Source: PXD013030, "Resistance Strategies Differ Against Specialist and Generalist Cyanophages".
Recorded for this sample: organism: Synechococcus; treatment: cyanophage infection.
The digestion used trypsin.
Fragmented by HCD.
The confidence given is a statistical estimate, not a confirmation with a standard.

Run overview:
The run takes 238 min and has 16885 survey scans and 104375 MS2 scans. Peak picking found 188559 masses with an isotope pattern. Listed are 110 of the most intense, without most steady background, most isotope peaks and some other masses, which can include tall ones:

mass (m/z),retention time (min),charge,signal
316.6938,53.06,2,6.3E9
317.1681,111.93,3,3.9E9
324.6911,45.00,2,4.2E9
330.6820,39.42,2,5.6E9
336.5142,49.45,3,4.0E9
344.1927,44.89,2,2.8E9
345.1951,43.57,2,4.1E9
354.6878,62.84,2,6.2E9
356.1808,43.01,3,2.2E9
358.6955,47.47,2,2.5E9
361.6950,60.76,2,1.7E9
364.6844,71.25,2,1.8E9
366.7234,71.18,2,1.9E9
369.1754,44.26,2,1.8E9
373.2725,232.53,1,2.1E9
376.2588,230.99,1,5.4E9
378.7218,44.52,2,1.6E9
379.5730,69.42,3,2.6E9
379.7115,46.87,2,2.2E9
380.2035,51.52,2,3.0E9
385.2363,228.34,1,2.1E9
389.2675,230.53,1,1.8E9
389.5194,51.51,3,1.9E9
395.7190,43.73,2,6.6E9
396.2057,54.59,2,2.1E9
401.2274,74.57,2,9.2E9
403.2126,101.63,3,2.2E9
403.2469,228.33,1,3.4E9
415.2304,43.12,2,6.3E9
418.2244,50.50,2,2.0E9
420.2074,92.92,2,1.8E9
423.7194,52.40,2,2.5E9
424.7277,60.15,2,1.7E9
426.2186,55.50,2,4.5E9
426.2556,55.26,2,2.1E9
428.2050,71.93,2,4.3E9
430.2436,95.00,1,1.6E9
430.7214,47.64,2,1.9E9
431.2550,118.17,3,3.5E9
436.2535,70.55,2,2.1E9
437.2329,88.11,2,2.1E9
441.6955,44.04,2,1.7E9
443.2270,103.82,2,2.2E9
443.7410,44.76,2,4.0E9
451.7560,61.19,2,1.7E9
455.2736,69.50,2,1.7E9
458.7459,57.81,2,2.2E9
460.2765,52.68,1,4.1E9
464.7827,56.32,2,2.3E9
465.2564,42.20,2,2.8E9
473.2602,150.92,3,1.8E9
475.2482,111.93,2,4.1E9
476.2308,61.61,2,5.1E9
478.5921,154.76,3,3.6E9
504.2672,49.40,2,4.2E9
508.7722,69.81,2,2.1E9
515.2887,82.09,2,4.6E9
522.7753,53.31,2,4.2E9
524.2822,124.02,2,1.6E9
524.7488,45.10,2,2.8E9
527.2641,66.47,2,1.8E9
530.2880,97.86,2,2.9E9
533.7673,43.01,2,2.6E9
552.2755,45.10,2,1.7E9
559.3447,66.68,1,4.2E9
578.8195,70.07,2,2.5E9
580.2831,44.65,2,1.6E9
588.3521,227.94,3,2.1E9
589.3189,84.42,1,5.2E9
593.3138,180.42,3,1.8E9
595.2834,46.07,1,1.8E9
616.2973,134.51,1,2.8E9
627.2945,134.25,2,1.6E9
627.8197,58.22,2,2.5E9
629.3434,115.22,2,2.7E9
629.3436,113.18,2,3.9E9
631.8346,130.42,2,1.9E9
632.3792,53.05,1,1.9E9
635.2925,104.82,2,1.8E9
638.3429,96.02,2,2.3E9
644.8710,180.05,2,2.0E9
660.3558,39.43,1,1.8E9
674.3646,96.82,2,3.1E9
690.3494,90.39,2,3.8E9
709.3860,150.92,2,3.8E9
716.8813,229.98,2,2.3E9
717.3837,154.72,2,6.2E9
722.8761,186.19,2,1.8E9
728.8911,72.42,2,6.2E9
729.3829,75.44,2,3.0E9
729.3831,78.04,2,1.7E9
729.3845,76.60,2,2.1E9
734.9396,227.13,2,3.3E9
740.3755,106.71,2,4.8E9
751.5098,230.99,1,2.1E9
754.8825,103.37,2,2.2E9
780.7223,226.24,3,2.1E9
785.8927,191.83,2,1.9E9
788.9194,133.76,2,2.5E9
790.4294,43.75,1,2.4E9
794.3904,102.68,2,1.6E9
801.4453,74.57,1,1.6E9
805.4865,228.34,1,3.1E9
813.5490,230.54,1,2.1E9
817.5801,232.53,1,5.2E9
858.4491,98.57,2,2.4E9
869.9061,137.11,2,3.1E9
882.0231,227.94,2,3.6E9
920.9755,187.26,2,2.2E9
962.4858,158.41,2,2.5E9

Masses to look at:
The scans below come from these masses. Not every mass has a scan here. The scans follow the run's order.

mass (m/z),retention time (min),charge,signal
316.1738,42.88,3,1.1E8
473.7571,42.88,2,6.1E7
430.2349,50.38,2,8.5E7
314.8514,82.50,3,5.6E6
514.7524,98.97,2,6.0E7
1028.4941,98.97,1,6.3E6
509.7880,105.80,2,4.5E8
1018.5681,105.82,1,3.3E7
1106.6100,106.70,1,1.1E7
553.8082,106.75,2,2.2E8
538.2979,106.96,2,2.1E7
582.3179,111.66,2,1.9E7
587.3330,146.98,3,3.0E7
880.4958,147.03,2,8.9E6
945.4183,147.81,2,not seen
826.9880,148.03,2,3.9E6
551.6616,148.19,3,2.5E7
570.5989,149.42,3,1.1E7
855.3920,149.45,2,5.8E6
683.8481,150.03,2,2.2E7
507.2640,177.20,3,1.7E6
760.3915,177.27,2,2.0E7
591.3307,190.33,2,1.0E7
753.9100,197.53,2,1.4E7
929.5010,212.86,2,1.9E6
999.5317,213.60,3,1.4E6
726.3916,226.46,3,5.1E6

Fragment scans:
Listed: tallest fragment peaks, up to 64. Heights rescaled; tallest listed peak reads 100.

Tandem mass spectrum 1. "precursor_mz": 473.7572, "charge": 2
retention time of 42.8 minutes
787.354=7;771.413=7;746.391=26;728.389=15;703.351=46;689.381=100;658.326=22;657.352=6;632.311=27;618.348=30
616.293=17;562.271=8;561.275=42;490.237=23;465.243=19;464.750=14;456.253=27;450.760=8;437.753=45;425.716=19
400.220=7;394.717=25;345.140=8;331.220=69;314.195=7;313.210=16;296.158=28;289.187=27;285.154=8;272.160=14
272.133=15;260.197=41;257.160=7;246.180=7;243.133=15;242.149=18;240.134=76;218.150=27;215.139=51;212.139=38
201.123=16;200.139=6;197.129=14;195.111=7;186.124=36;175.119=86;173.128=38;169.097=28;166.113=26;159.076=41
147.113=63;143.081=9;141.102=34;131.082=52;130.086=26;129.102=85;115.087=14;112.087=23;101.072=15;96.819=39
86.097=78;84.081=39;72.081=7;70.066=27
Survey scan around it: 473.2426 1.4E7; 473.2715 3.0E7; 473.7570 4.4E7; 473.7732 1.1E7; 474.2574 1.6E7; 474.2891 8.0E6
Rank 1: SALQTDRR
Conf.: 0.98
Ion assignments:
86.097	imm L/I
101.072	imm Q
112.087	imm R-NH3
131.082	a2
159.076	b2
175.119	y1
272.160	b3
313.210	y2-H2O
314.195	y2-NH3
331.220	y2
345.140	QTD internal
400.220	b4
464.750	prec-H2O 2+
465.243	prec-NH3 2+
616.293	b6
658.326	y5-NH3
771.413	y6-NH3
Probably mixed in: EIAAANNSR (2+, m/z 473.24): b2 243.133, y4 490.237, y5 561.275, y6 632.311, y7 703.351

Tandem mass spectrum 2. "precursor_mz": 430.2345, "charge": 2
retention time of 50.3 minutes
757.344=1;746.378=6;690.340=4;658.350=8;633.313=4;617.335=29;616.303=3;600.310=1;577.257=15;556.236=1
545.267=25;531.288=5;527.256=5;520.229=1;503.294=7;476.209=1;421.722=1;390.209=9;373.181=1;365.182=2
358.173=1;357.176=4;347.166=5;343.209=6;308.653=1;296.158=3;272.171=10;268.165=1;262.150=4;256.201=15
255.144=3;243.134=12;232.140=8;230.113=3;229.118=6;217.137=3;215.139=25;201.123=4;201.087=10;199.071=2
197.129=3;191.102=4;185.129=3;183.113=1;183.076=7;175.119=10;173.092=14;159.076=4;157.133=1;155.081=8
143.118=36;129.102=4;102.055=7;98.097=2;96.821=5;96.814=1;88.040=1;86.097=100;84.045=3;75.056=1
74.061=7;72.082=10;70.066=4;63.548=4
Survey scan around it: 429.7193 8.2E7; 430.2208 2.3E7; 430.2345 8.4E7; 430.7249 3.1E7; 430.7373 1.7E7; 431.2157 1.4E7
Rank 1: LENLQSR
Conf.: 0.99
Ion assignments:
84.045	imm E-H2O
86.097	imm L/I
102.055	imm E
175.119	y1
215.139	a2
243.134	b2
262.150	y2
357.176	b3
365.182	y6-NH3 2+
373.181	y3-NH3
390.209	y3
421.722	prec-NH3 2+
503.294	y4
600.310	y5-NH3
617.335	y5
746.378	y6

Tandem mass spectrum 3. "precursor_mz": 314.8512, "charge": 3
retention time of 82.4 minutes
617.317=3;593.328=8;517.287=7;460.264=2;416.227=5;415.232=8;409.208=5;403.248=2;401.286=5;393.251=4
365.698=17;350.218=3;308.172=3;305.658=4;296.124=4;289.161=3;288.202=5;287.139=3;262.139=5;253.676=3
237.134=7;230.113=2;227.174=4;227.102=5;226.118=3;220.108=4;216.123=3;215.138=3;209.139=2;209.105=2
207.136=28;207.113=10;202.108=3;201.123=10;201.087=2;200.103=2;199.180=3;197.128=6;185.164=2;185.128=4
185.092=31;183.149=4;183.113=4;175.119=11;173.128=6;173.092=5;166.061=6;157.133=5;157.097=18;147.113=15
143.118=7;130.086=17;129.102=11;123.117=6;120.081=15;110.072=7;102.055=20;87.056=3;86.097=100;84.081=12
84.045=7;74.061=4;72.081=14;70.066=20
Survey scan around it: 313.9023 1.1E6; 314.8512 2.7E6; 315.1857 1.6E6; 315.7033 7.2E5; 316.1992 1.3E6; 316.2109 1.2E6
Rank 1: LVHALFDK
Conf.: 0.99
Ion assignments:
72.081	imm V
74.061	y1 2+
84.081	imm K-NH3
86.097	imm L/I
110.072	imm H
120.081	imm F
129.102	y1-H2O
130.086	y1-NH3
147.113	y1
157.133	AL-CO internal
185.128	AL internal
185.164	a2
209.105	HA internal
209.139	VH-CO internal
237.134	VH internal
262.139	y2
308.172	VHA internal
350.218	b3
365.698	y6 2+
403.248	b4-H2O
409.208	y3
415.232	y7 2+
593.328	y5

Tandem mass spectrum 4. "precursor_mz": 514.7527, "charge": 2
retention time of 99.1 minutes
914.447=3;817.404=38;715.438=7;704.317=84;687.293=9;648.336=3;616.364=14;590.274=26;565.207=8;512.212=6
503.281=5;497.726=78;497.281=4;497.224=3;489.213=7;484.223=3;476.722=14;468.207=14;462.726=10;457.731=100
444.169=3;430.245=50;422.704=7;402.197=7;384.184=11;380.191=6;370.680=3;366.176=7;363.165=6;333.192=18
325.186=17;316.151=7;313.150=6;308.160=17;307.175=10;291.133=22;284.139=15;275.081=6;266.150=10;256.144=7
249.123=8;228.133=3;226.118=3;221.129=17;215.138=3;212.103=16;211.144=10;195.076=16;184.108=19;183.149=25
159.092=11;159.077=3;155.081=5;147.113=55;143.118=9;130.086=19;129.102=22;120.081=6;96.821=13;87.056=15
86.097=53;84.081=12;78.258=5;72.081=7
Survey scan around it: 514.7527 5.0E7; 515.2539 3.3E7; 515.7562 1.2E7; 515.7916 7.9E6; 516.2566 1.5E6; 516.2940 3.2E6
Rank 1: NPLNC(cam)PWK
Conf.: 0.99
Ion assignments:
84.081	imm K-NH3
86.097	imm L/I
87.056	a1
129.102	y1-H2O
130.086	y1-NH3
147.113	y1
159.092	imm W
183.149	PL-CO internal
184.108	a2
195.076	b2-NH3
211.144	PL internal
212.103	b2
228.133	LN internal
256.144	PW-CO internal
275.081	NC(cam) internal
284.139	PW internal
307.175	b3-H2O
308.160	b3-NH3
325.186	b3
333.192	y2
430.245	y3
444.169	C(cam)PW internal
457.731	y7 2+
590.274	y4
687.293	y5-NH3
704.317	y5
817.404	y6
914.447	y7

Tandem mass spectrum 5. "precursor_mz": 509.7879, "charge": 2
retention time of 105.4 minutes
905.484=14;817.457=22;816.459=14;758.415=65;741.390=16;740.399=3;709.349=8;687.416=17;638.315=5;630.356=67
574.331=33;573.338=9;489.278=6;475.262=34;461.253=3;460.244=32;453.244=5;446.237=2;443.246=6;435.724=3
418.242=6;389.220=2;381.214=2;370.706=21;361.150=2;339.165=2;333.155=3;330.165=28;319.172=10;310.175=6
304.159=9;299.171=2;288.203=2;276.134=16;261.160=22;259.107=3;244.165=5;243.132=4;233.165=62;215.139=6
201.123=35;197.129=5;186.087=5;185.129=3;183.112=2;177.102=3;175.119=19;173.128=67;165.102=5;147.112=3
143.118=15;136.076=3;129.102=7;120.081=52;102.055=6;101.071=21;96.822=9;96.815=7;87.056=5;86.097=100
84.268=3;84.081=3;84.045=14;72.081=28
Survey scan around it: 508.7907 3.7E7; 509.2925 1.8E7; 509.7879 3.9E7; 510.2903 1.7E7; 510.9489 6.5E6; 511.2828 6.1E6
Rank 1: IFQGIGVER
Conf.: 0.99
Ion assignments:
72.081	imm V
84.045	imm E-H2O
86.097	imm L/I
101.071	imm Q
102.055	imm E
120.081	imm F
175.119	y1
186.087	QG internal
233.165	a2
261.160	b2
276.134	FQ internal
299.171	QGI internal
304.159	y2
333.155	FQG internal
370.706	y7-H2O 2+
389.220	b3
418.242	a4
446.237	b4
453.244	y8 2+
460.244	y4
573.338	y5
630.356	y6
740.399	y7-H2O
741.390	y7-NH3
758.415	y7
905.484	y8

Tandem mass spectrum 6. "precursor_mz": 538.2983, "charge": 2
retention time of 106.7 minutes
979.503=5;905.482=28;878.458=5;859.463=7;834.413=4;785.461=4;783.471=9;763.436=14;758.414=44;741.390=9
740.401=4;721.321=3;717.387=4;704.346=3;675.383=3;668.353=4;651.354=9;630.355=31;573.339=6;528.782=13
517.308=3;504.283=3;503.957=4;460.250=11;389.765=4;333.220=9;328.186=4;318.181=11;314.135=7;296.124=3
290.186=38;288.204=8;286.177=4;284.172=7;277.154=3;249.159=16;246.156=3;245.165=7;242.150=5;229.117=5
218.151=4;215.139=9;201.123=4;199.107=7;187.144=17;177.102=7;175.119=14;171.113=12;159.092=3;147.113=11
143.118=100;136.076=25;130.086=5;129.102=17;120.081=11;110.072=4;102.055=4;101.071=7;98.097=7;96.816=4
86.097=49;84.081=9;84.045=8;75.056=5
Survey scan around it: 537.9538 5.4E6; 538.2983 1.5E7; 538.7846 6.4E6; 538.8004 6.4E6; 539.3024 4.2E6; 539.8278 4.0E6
Against scan 5, this peptide measures about 57.02 Da heavier. Shared peaks include scan 5's y1, y4, y5, y6, y7 and y8. Shifted by that mass: scan 5's b2 to 318.181.
Rank 1: (cam)-IFQGIGVER
Conf.: 0.85
Alternative assignments: something unlisted 0.15
Ion assignments:
84.045	imm E-H2O
86.097	imm L/I
101.071	imm Q
102.055	imm E
120.081	imm F
143.118	a1
171.113	b1
175.119	y1
201.123	VE-CO internal
229.117	VE internal
290.186	a2
318.181	b2
460.250	y4
573.339	y5
630.355	y6
740.401	y7-H2O
741.390	y7-NH3
758.414	y7
905.482	y8

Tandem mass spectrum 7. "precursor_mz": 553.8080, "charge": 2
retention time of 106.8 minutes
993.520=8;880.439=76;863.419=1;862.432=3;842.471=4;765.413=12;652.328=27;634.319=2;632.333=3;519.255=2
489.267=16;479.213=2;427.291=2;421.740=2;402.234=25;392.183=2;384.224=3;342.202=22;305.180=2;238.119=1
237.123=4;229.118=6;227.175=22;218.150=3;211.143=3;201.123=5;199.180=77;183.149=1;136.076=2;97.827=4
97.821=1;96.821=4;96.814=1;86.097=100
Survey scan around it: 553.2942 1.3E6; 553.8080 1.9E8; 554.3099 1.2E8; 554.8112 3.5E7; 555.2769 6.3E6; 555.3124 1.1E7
Rank 1: IIDIYSPSAK
Conf.: 0.99
Ion assignments:
86.097	imm L/I
136.076	imm Y
199.180	a2
201.123	y2-NH3
218.150	y2
227.175	b2
229.118	ID internal
305.180	y3
342.202	b3
384.224	y4-H2O
392.183	DIY internal
402.234	y4
479.213	DIYS internal
489.267	y5
634.319	y6-H2O
652.328	y6
765.413	y7
862.432	y8-H2O
863.419	y8-NH3
880.439	y8
993.520	y9

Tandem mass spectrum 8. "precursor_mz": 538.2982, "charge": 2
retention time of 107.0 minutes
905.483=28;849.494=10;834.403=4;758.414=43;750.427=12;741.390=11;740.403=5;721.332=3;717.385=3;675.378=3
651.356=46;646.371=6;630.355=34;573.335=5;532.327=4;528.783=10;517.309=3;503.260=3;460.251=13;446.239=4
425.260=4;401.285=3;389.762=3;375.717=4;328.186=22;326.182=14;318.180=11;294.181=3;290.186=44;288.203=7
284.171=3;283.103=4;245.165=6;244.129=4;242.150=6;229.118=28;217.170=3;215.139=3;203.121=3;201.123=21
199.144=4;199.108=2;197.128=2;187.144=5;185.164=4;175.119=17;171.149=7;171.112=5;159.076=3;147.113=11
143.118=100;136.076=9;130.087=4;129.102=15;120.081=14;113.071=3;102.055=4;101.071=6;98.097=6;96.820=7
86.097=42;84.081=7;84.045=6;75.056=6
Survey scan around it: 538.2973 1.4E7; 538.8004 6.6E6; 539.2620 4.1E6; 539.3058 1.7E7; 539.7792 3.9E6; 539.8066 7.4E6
The same precursor as scan 6 and at about the same time. The peaks in common include that scan's b1, b2, y1, y4, y5, y6, y7 and y8.
Rank 1: (cam)-IFQGIGVER
Conf.: 0.85
Alternative assignments: something unlisted 0.15
Ion assignments:
84.045	imm E-H2O
86.097	imm L/I
101.071	imm Q
102.055	imm E
120.081	imm F
143.118	a1
171.112	b1
175.119	y1
201.123	VE-CO internal
229.118	VE internal
290.186	a2
318.180	b2
446.239	b3
460.251	y4
503.260	b4
573.335	y5
630.355	y6
740.403	y7-H2O
741.390	y7-NH3
758.414	y7
905.483	y8

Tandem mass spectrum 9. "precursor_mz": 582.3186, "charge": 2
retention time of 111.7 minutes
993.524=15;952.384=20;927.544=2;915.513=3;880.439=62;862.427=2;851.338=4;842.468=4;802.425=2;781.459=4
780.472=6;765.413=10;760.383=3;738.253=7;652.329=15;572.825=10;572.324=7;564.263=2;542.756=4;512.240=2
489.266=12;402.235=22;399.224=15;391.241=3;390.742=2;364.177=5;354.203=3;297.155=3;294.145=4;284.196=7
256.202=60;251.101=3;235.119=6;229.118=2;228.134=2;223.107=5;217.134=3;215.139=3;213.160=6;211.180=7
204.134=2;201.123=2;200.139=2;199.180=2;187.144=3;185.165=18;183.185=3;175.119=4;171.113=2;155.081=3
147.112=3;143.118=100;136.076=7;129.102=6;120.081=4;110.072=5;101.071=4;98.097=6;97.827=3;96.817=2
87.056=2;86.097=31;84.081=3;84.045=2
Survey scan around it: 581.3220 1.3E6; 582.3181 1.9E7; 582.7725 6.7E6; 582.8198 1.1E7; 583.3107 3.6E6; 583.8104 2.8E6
Against scan 7, the neutral mass is about 57.02 Da heavier. Recurring here: that scan's y4, y5, y6, y7, y8 and y9. Shifted by that mass: that scan's b2 to 284.196, b3 to 399.224.
Rank 1: (cam)-IIDIYSPSAK
Conf.: 0.85
Alternative assignments: something unlisted 0.15
Ion assignments:
84.081	imm K-NH3
86.097	imm L/I
129.102	y1-H2O
136.076	imm Y
143.118	a1
147.112	y1
171.113	b1
200.139	y2-H2O
201.123	y2-NH3
223.107	YS-CO internal
229.118	ID internal
251.101	YS internal
256.202	a2
284.196	b2
399.224	b3
402.235	y4
489.266	y5
652.329	y6
765.413	y7
862.427	y8-H2O
880.439	y8
993.524	y9

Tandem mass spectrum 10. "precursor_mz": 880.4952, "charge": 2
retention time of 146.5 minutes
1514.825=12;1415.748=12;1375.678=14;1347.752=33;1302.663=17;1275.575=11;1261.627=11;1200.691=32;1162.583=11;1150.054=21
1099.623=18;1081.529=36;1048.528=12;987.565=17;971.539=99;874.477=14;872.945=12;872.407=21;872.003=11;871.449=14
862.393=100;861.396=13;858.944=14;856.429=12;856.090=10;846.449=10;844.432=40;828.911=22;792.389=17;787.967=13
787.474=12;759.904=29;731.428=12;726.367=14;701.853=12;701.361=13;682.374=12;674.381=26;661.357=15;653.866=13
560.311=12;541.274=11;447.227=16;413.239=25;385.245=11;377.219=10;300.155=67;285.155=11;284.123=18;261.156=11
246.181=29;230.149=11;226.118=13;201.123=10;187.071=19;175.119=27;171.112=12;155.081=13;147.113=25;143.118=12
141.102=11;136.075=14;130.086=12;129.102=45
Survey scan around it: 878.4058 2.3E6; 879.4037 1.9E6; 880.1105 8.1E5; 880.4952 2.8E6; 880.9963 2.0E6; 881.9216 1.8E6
Rank 1: GELIFTKPETGELVVK
Conf.: 0.99
Ion assignments:
129.102	y1-H2O
130.086	y1-NH3
147.113	y1
187.071	b2
246.181	y2
300.155	b3
377.219	FTK internal
385.245	a4
413.239	b4
560.311	b5
661.357	b6
674.381	y12 2+
787.474	y14 2+
874.477	y8
971.539	y9
1099.623	y10
1200.691	y11
1302.663	b12
1347.752	y12
1415.748	b13
1514.825	b14

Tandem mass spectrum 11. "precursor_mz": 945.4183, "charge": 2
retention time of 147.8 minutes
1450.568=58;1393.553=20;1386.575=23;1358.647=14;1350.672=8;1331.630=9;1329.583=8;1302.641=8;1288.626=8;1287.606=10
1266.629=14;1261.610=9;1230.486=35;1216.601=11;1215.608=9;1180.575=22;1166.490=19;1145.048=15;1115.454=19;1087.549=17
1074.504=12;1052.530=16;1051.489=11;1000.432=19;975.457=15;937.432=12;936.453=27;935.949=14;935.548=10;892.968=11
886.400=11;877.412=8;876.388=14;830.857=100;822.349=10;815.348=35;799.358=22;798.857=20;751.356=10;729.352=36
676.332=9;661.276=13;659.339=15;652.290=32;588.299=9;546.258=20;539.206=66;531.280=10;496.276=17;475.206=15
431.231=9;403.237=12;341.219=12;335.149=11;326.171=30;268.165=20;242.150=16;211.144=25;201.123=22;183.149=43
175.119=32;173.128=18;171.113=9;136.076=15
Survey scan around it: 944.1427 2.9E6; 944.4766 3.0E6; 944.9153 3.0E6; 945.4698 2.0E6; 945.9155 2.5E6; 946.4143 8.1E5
Rank 1: LDPLGYDDNAYIGM(ox)C(cam)R picked at isotope +1
Conf.: 0.99
Ion assignments:
136.076	imm Y
171.113	LG internal
175.119	y1
183.149	PL-CO internal
201.123	a2
211.144	PL internal
268.165	PLG internal
326.171	b3
335.149	y2
431.231	PLGY internal
475.206	y4-CH4SO
496.276	b5
539.206	y4
546.258	PLGYD internal
652.290	y5
659.339	b6
751.356	y6-CH4SO
798.857	y14-CH4SO 2+
799.358	y14-CH4SO 2+ M+1
815.348	y6
822.349	y14-NH3 2+
830.857	y14 2+
1000.432	y8
1115.454	y9
1166.490	y10-CH4SO
1230.486	y10
1386.575	y12-CH4SO
1393.553	y11
1450.568	y12

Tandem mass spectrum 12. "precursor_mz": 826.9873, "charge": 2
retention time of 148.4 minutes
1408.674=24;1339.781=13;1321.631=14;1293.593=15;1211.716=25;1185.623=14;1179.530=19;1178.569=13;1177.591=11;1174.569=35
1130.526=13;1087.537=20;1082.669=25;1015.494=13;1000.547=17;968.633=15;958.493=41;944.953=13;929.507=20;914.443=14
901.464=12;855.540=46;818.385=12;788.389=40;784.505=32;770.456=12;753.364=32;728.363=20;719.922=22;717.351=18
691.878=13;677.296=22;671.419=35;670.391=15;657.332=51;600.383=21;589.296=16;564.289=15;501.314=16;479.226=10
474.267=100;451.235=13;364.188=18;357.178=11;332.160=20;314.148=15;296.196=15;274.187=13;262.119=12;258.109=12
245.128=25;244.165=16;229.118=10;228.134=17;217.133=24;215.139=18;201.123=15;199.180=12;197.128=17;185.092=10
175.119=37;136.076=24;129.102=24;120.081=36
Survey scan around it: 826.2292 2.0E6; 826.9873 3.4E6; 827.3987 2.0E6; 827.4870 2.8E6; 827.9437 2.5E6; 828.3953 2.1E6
Rank 1: LTVQENLALAVTRPK
Conf.: 0.99
Ion assignments:
129.102	y1-H2O
197.128	b2-H2O
215.139	b2
244.165	y2
296.196	b3-H2O
357.178	VQE internal
501.314	y4
600.383	y5
670.391	y12 2+
671.419	y6
719.922	y13 2+
770.456	y14 2+
784.505	y7
855.540	y8
968.633	y9
1082.669	y10
1211.716	y11
1339.781	y12

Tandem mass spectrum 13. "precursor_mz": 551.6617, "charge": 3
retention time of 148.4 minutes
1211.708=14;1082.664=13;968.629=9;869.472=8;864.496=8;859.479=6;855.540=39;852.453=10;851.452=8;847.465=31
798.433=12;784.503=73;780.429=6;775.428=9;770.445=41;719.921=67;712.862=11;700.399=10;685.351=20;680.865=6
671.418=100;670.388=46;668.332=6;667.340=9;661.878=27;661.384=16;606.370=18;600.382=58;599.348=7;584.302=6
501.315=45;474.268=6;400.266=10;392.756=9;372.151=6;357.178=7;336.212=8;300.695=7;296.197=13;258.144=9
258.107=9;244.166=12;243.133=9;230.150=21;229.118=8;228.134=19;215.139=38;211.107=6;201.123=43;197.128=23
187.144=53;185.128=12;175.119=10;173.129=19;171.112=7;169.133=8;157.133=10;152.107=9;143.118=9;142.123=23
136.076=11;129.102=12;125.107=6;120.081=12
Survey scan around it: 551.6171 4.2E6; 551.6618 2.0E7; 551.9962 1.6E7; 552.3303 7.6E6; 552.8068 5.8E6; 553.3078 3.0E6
The same neutral mass as scan 12, at another charge and at about the same time. Recurring here: that scan's y7, y8, y9, y10, y11, y12 2+, y13 2+ and y14 2+.
Rank 1: LTVQENLALAVTRPK
Conf.: 0.99
Ion assignments:
129.102	y1-H2O
143.118	AV-CO internal
157.133	LA-CO internal
171.112	AV internal
173.129	TV-CO internal
185.128	LA internal
187.144	a2
197.128	b2-H2O
201.123	TV internal
215.139	b2
228.134	VQ internal
244.166	y2
258.107	QE internal
296.197	b3-H2O
300.695	y5 2+
336.212	y6 2+
357.178	VQE internal
372.151	QEN internal
392.756	y7 2+
400.266	y3
501.315	y4
600.382	y5
661.384	y12-H2O 2+
661.878	y12-NH3 2+
667.340	b6-H2O
670.388	y12 2+
671.418	y6
685.351	b6
719.921	y13 2+
770.445	y14 2+
780.429	b7-H2O
784.503	y7
798.433	b7
855.540	y8
869.472	b8
968.629	y9
1082.664	y10
1211.708	y11

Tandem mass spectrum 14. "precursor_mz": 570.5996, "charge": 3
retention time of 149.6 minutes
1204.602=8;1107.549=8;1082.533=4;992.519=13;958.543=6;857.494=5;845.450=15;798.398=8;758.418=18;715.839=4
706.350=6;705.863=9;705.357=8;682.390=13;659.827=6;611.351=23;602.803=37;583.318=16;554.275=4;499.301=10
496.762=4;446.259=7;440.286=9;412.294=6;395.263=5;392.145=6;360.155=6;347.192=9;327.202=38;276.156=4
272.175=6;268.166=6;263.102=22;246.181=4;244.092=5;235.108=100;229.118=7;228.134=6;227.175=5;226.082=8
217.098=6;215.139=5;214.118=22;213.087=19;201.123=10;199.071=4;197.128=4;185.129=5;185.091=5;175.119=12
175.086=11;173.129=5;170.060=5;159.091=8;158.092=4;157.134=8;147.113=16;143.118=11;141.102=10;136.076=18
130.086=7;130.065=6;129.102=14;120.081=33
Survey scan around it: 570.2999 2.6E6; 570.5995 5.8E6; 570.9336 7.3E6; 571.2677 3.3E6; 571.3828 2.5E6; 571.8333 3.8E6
Rank 1: DFENPDFYVHVAEK
Conf.: 0.99
Ion assignments:
120.081	imm F
129.102	y1-H2O
130.086	y1-NH3
136.076	imm Y
147.113	y1
185.091	PD-CO internal
213.087	PD internal
226.082	EN-H2O internal
235.108	a2
244.092	EN internal
263.102	b2
276.156	y2
347.192	y3
360.155	PDF internal
392.145	b3
446.259	y4
496.762	y8 2+
554.275	y9 2+
583.318	y5
602.803	y10 2+
659.827	y11 2+
682.390	y6
845.450	y7
992.519	y8
1107.549	y9
1204.602	y10

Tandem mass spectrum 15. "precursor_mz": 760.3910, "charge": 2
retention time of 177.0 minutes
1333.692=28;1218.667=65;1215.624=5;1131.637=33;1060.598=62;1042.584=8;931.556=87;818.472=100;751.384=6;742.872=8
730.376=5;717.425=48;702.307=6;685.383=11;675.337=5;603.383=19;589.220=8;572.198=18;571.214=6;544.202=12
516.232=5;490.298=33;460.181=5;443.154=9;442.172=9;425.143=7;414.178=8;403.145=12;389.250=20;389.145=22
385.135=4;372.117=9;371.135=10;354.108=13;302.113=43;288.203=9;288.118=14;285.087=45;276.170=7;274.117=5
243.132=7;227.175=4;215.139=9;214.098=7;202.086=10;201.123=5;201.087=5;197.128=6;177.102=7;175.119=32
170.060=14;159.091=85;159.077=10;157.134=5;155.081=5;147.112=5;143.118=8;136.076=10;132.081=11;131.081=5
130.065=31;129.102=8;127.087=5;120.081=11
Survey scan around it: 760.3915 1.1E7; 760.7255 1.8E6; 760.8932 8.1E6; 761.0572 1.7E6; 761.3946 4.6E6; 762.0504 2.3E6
Rank 1: WDSAELTNLTTIR
Conf.: 0.99
Ion assignments:
131.081	SA-CO internal
159.077	SA internal
159.091	imm W
175.119	y1
197.128	LT-H2O internal
201.087	AE internal
215.139	LT internal
243.132	EL internal
274.117	a2
288.118	SAE internal
288.203	y2
302.113	b2
371.135	b3-H2O
389.145	b3
389.250	y3
403.145	DSAE internal
442.172	b4-H2O
460.181	b4
490.298	y4
571.214	b5-H2O
589.220	b5
603.383	y5
702.307	b6
717.425	y6
751.384	prec-H2O 2+
818.472	y7
931.556	y8
1042.584	y9-H2O
1060.598	y9
1131.637	y10
1218.667	y11
1333.692	y12

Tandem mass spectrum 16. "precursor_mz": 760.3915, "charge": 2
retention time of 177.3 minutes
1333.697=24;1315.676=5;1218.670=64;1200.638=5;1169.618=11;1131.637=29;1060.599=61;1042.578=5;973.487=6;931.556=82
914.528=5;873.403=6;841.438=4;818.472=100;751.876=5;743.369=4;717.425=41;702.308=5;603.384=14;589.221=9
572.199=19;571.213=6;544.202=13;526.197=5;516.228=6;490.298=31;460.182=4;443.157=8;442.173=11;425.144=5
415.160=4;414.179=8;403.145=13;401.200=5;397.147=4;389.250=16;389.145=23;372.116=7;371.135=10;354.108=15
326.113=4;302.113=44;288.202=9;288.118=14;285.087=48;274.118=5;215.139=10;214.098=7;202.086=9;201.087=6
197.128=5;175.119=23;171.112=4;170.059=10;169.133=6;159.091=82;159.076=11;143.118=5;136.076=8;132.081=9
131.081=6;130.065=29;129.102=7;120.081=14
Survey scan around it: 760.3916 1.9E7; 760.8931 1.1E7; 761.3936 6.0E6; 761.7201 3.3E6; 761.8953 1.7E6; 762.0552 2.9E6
The same precursor as scan 15 and at about the same time. The peaks in common include that scan's y5, y6, y7, y8, y9, y10, y11 and y12.
Rank 1: WDSAELTNLTTIR
Conf.: 0.99
Ion assignments:
131.081	SA-CO internal
159.076	SA internal
159.091	imm W
175.119	y1
197.128	LT-H2O internal
201.087	AE internal
215.139	LT internal
274.118	a2
288.118	SAE internal
288.202	y2
302.113	b2
371.135	b3-H2O
389.145	b3
389.250	y3
401.200	SAEL internal
403.145	DSAE internal
442.173	b4-H2O
460.182	b4
490.298	y4
571.213	b5-H2O
589.221	b5
603.384	y5
702.308	b6
717.425	y6
751.876	prec-NH3 2+
818.472	y7
914.528	y8-NH3
931.556	y8
1060.599	y9
1131.637	y10
1218.670	y11
1315.676	y12-H2O
1333.697	y12

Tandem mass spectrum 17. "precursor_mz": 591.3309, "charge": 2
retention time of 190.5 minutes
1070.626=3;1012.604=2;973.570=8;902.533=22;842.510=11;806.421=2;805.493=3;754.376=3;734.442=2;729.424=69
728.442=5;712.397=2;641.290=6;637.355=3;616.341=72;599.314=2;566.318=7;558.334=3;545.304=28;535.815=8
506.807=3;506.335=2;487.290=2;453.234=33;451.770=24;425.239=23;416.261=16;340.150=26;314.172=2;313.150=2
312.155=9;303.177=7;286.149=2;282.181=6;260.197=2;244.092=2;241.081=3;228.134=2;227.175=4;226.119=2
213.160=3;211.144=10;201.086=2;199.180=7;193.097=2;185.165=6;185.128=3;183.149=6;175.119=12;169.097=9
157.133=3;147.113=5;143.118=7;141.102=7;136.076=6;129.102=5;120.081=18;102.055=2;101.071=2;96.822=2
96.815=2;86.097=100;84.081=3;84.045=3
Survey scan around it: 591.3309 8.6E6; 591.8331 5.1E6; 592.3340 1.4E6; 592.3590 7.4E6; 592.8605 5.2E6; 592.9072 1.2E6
Rank 1: (pyro)-QEVILAELQR
Conf.: 0.99
Ion assignments:
84.045	a1
86.097	imm L/I
101.071	imm Q
102.055	imm E
157.133	LA-CO internal
175.119	y1
185.128	LA internal
185.165	VI-CO internal
199.180	IL-CO internal
201.086	AE internal
213.160	VI internal
227.175	IL internal
241.081	b2
286.149	y2-NH3
303.177	y2
312.155	a3
314.172	LAE internal
340.150	b3
416.261	y3
425.239	a4
453.234	b4
535.815	y9 2+
545.304	y4
566.318	b5
599.314	y5-NH3
616.341	y5
637.355	b6
712.397	y6-NH3
729.424	y6
842.510	y7
1070.626	y9

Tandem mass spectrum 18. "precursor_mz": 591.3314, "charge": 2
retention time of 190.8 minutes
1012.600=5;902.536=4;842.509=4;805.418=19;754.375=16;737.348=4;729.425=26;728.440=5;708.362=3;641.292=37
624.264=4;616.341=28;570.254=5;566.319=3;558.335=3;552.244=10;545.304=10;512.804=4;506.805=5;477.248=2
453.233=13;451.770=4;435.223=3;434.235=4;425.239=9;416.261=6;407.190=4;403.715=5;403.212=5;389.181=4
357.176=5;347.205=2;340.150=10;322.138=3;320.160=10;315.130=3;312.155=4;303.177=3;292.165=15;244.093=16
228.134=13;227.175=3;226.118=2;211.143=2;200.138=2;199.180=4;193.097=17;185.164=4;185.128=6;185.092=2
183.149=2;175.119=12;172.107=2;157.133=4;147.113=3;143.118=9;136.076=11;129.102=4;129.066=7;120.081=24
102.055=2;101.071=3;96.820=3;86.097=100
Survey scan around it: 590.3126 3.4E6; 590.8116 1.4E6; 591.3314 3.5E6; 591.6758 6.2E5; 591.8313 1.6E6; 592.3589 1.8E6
Same precursor as scan 17 and at about the same time. The peaks in common include scan 17's b5, y1, y2, y3, y4, y5, y6 and y7.
Rank 1: (pyro)-QEVILAELQR
Conf.: 0.99
Ion assignments:
86.097	imm L/I
101.071	imm Q
102.055	imm E
175.119	y1
303.177	y2
312.155	a3
322.138	b3-H2O
340.150	b3
416.261	y3
425.239	a4
435.223	b4-H2O
453.233	b4
545.304	y4
566.319	b5
616.341	y5
729.425	y6
842.509	y7

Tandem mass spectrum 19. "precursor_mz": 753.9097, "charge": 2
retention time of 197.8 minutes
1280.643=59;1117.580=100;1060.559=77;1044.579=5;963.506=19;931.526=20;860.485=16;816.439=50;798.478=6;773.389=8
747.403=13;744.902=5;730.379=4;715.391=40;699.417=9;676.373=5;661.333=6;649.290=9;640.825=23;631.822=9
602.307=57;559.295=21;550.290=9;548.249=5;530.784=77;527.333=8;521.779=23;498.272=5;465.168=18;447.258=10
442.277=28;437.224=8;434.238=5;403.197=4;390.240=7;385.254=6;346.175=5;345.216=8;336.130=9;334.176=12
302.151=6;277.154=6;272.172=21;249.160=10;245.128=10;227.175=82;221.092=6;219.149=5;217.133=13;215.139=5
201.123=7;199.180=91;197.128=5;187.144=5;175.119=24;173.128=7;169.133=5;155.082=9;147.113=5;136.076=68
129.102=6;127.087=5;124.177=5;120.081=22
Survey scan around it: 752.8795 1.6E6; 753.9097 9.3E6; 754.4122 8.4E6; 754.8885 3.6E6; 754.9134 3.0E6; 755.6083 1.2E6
Rank 1: LLYGPFTIC(cam)GPLR
Conf.: 0.99
Ion assignments:
120.081	imm F
127.087	GP-CO internal
136.076	imm Y
155.082	GP internal
175.119	y1
187.144	TI-CO internal
197.128	TI-H2O internal
199.180	a2
215.139	TI internal
217.133	PF-CO internal
221.092	YG internal
227.175	b2
245.128	PF internal
249.160	LY-CO internal
277.154	LY internal
302.151	GPF internal
334.176	LYG internal
346.175	PFT internal
385.254	y3
390.240	b3
403.197	GPFT internal
442.277	y4
447.258	b4
521.779	y9-H2O 2+
530.784	y9 2+
550.290	y10-H2O 2+
559.295	y10 2+
602.307	y5
631.822	y11-H2O 2+
640.825	y11 2+
715.391	y6
744.902	prec-H2O 2+
816.439	y7
963.506	y8
1060.559	y9
1117.580	y10
1280.643	y11

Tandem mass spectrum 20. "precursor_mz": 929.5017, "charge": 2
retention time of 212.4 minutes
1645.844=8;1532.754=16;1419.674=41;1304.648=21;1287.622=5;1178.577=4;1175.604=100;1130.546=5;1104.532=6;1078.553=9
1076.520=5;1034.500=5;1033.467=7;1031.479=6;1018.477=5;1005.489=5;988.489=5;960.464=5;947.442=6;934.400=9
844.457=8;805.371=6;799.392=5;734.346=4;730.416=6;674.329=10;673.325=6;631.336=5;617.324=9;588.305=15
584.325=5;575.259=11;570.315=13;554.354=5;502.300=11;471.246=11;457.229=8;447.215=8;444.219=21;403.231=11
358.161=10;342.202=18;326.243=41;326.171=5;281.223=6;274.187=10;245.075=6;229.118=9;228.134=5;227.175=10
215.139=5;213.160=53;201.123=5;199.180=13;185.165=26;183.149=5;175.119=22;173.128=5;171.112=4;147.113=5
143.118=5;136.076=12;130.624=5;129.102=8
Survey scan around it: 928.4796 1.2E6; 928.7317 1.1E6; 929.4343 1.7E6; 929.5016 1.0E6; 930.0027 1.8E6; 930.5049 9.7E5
Rank 1: LVLLDEPFSNLDVEVR
Conf.: 0.99
Ion assignments:
175.119	y1
185.165	a2
199.180	LL-CO internal
201.123	LD-CO internal
213.160	b2
227.175	LL internal
228.134	NL internal
229.118	LD internal
245.075	DE internal
274.187	y2
326.243	b3
342.202	LLD internal
358.161	LDE internal
403.231	y3
457.229	LDVE internal
471.246	LLDE internal
502.300	y4
554.354	b5
588.305	y10 2+
617.324	y5
730.416	y6
844.457	y7
1078.553	y9
1175.604	y10
1287.622	y11-NH3
1304.648	y11
1419.674	y12
1532.754	y13
1645.844	y14

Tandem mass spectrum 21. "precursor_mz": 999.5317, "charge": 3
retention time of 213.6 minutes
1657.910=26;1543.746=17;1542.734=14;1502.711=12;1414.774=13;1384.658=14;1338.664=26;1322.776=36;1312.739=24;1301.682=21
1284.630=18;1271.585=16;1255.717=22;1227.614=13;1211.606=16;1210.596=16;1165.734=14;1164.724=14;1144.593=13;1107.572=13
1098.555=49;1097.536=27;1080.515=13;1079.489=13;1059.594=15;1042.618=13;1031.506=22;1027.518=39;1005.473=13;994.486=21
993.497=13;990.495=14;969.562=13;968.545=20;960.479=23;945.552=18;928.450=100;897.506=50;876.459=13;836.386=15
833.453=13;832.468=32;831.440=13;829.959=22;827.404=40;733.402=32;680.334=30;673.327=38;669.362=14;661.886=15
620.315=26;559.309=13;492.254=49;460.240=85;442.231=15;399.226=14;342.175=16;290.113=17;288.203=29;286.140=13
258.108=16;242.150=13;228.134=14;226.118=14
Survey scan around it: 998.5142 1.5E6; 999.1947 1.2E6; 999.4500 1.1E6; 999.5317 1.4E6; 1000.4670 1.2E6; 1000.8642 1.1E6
Rank 1: ALEGAAQQN(deam)GGVLQPFTGPVNLVIQPGYR picked at isotope +1
Conf.: 0.80
Alternative assignments: something unlisted 0.20
Ion assignments:
258.108	EGA internal
442.231	b5
492.254	y4
620.315	y5
733.402	y6
832.468	y7
945.552	y8
1059.594	y9
1210.596	b13
1211.606	b13 M+1
1255.717	y11
1312.739	y12
1338.664	b14
1657.910	y15

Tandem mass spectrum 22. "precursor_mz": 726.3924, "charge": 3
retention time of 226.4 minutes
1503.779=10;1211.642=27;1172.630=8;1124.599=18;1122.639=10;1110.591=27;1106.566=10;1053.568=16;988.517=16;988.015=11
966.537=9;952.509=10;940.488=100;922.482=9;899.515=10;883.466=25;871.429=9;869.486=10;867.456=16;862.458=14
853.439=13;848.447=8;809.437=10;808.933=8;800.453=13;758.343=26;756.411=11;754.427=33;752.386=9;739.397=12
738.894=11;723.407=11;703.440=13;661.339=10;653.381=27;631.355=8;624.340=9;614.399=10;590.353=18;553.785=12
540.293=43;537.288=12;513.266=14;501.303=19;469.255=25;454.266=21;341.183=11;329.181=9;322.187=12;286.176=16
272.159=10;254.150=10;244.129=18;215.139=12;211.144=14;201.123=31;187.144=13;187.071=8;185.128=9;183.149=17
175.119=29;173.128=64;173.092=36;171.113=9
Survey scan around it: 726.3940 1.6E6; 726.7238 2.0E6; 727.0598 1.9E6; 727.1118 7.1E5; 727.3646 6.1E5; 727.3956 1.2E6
Rank 1: TAAPLPSTGAVTGLGETLAFFR
Conf.: 0.99
Ion assignments:
171.113	AV internal
173.092	b2
173.128	VT-CO internal
175.119	y1
183.149	PL-CO internal
185.128	LA internal
187.071	GE internal
187.144	TL-CO internal
201.123	VT internal
211.144	PL internal
215.139	TL internal
244.129	b3
254.150	AVT-H2O internal
272.159	AVT internal
286.176	TLA internal
322.187	y2
329.181	TGAV internal
341.183	b4
454.266	b5
469.255	y3
513.266	PSTGAV internal
540.293	y4
653.381	y5
739.397	b8
754.427	y6
862.458	y17 2+
867.456	b10
883.466	y7
922.482	y8-H2O
940.488	y8
1053.568	y9
1110.591	y10
1124.599	b13
1211.642	y11

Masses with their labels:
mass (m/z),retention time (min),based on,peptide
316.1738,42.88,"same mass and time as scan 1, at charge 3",SALQTDRR
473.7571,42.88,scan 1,SALQTDRR
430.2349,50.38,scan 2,LENLQSR
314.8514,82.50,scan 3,LVHALFDK
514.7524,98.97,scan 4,NPLNC(cam)PWK
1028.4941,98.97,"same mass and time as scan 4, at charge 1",NPLNC(cam)PWK
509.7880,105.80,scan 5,IFQGIGVER
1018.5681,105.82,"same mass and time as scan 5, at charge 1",IFQGIGVER
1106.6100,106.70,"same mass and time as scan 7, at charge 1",IIDIYSPSAK
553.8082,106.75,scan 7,IIDIYSPSAK
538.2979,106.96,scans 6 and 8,(cam)-IFQGIGVER
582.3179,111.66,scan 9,(cam)-IIDIYSPSAK
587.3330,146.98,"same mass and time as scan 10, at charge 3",GELIFTKPETGELVVK
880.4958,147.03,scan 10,GELIFTKPETGELVVK
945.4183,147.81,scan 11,LDPLGYDDNAYIGM(ox)C(cam)R picked at isotope +1
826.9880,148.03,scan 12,LTVQENLALAVTRPK
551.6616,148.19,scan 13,LTVQENLALAVTRPK
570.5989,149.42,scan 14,DFENPDFYVHVAEK
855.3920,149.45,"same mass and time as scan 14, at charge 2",DFENPDFYVHVAEK
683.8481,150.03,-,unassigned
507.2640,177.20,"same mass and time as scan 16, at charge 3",WDSAELTNLTTIR
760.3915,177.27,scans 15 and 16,WDSAELTNLTTIR
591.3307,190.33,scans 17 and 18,(pyro)-QEVILAELQR
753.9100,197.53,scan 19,LLYGPFTIC(cam)GPLR
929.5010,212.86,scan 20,LVLLDEPFSNLDVEVR
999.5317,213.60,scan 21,ALEGAAQQN(deam)GGVLQPFTGPVNLVIQPGYR picked at isotope +1 (uncertain)
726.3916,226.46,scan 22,TAAPLPSTGAVTGLGETLAFFR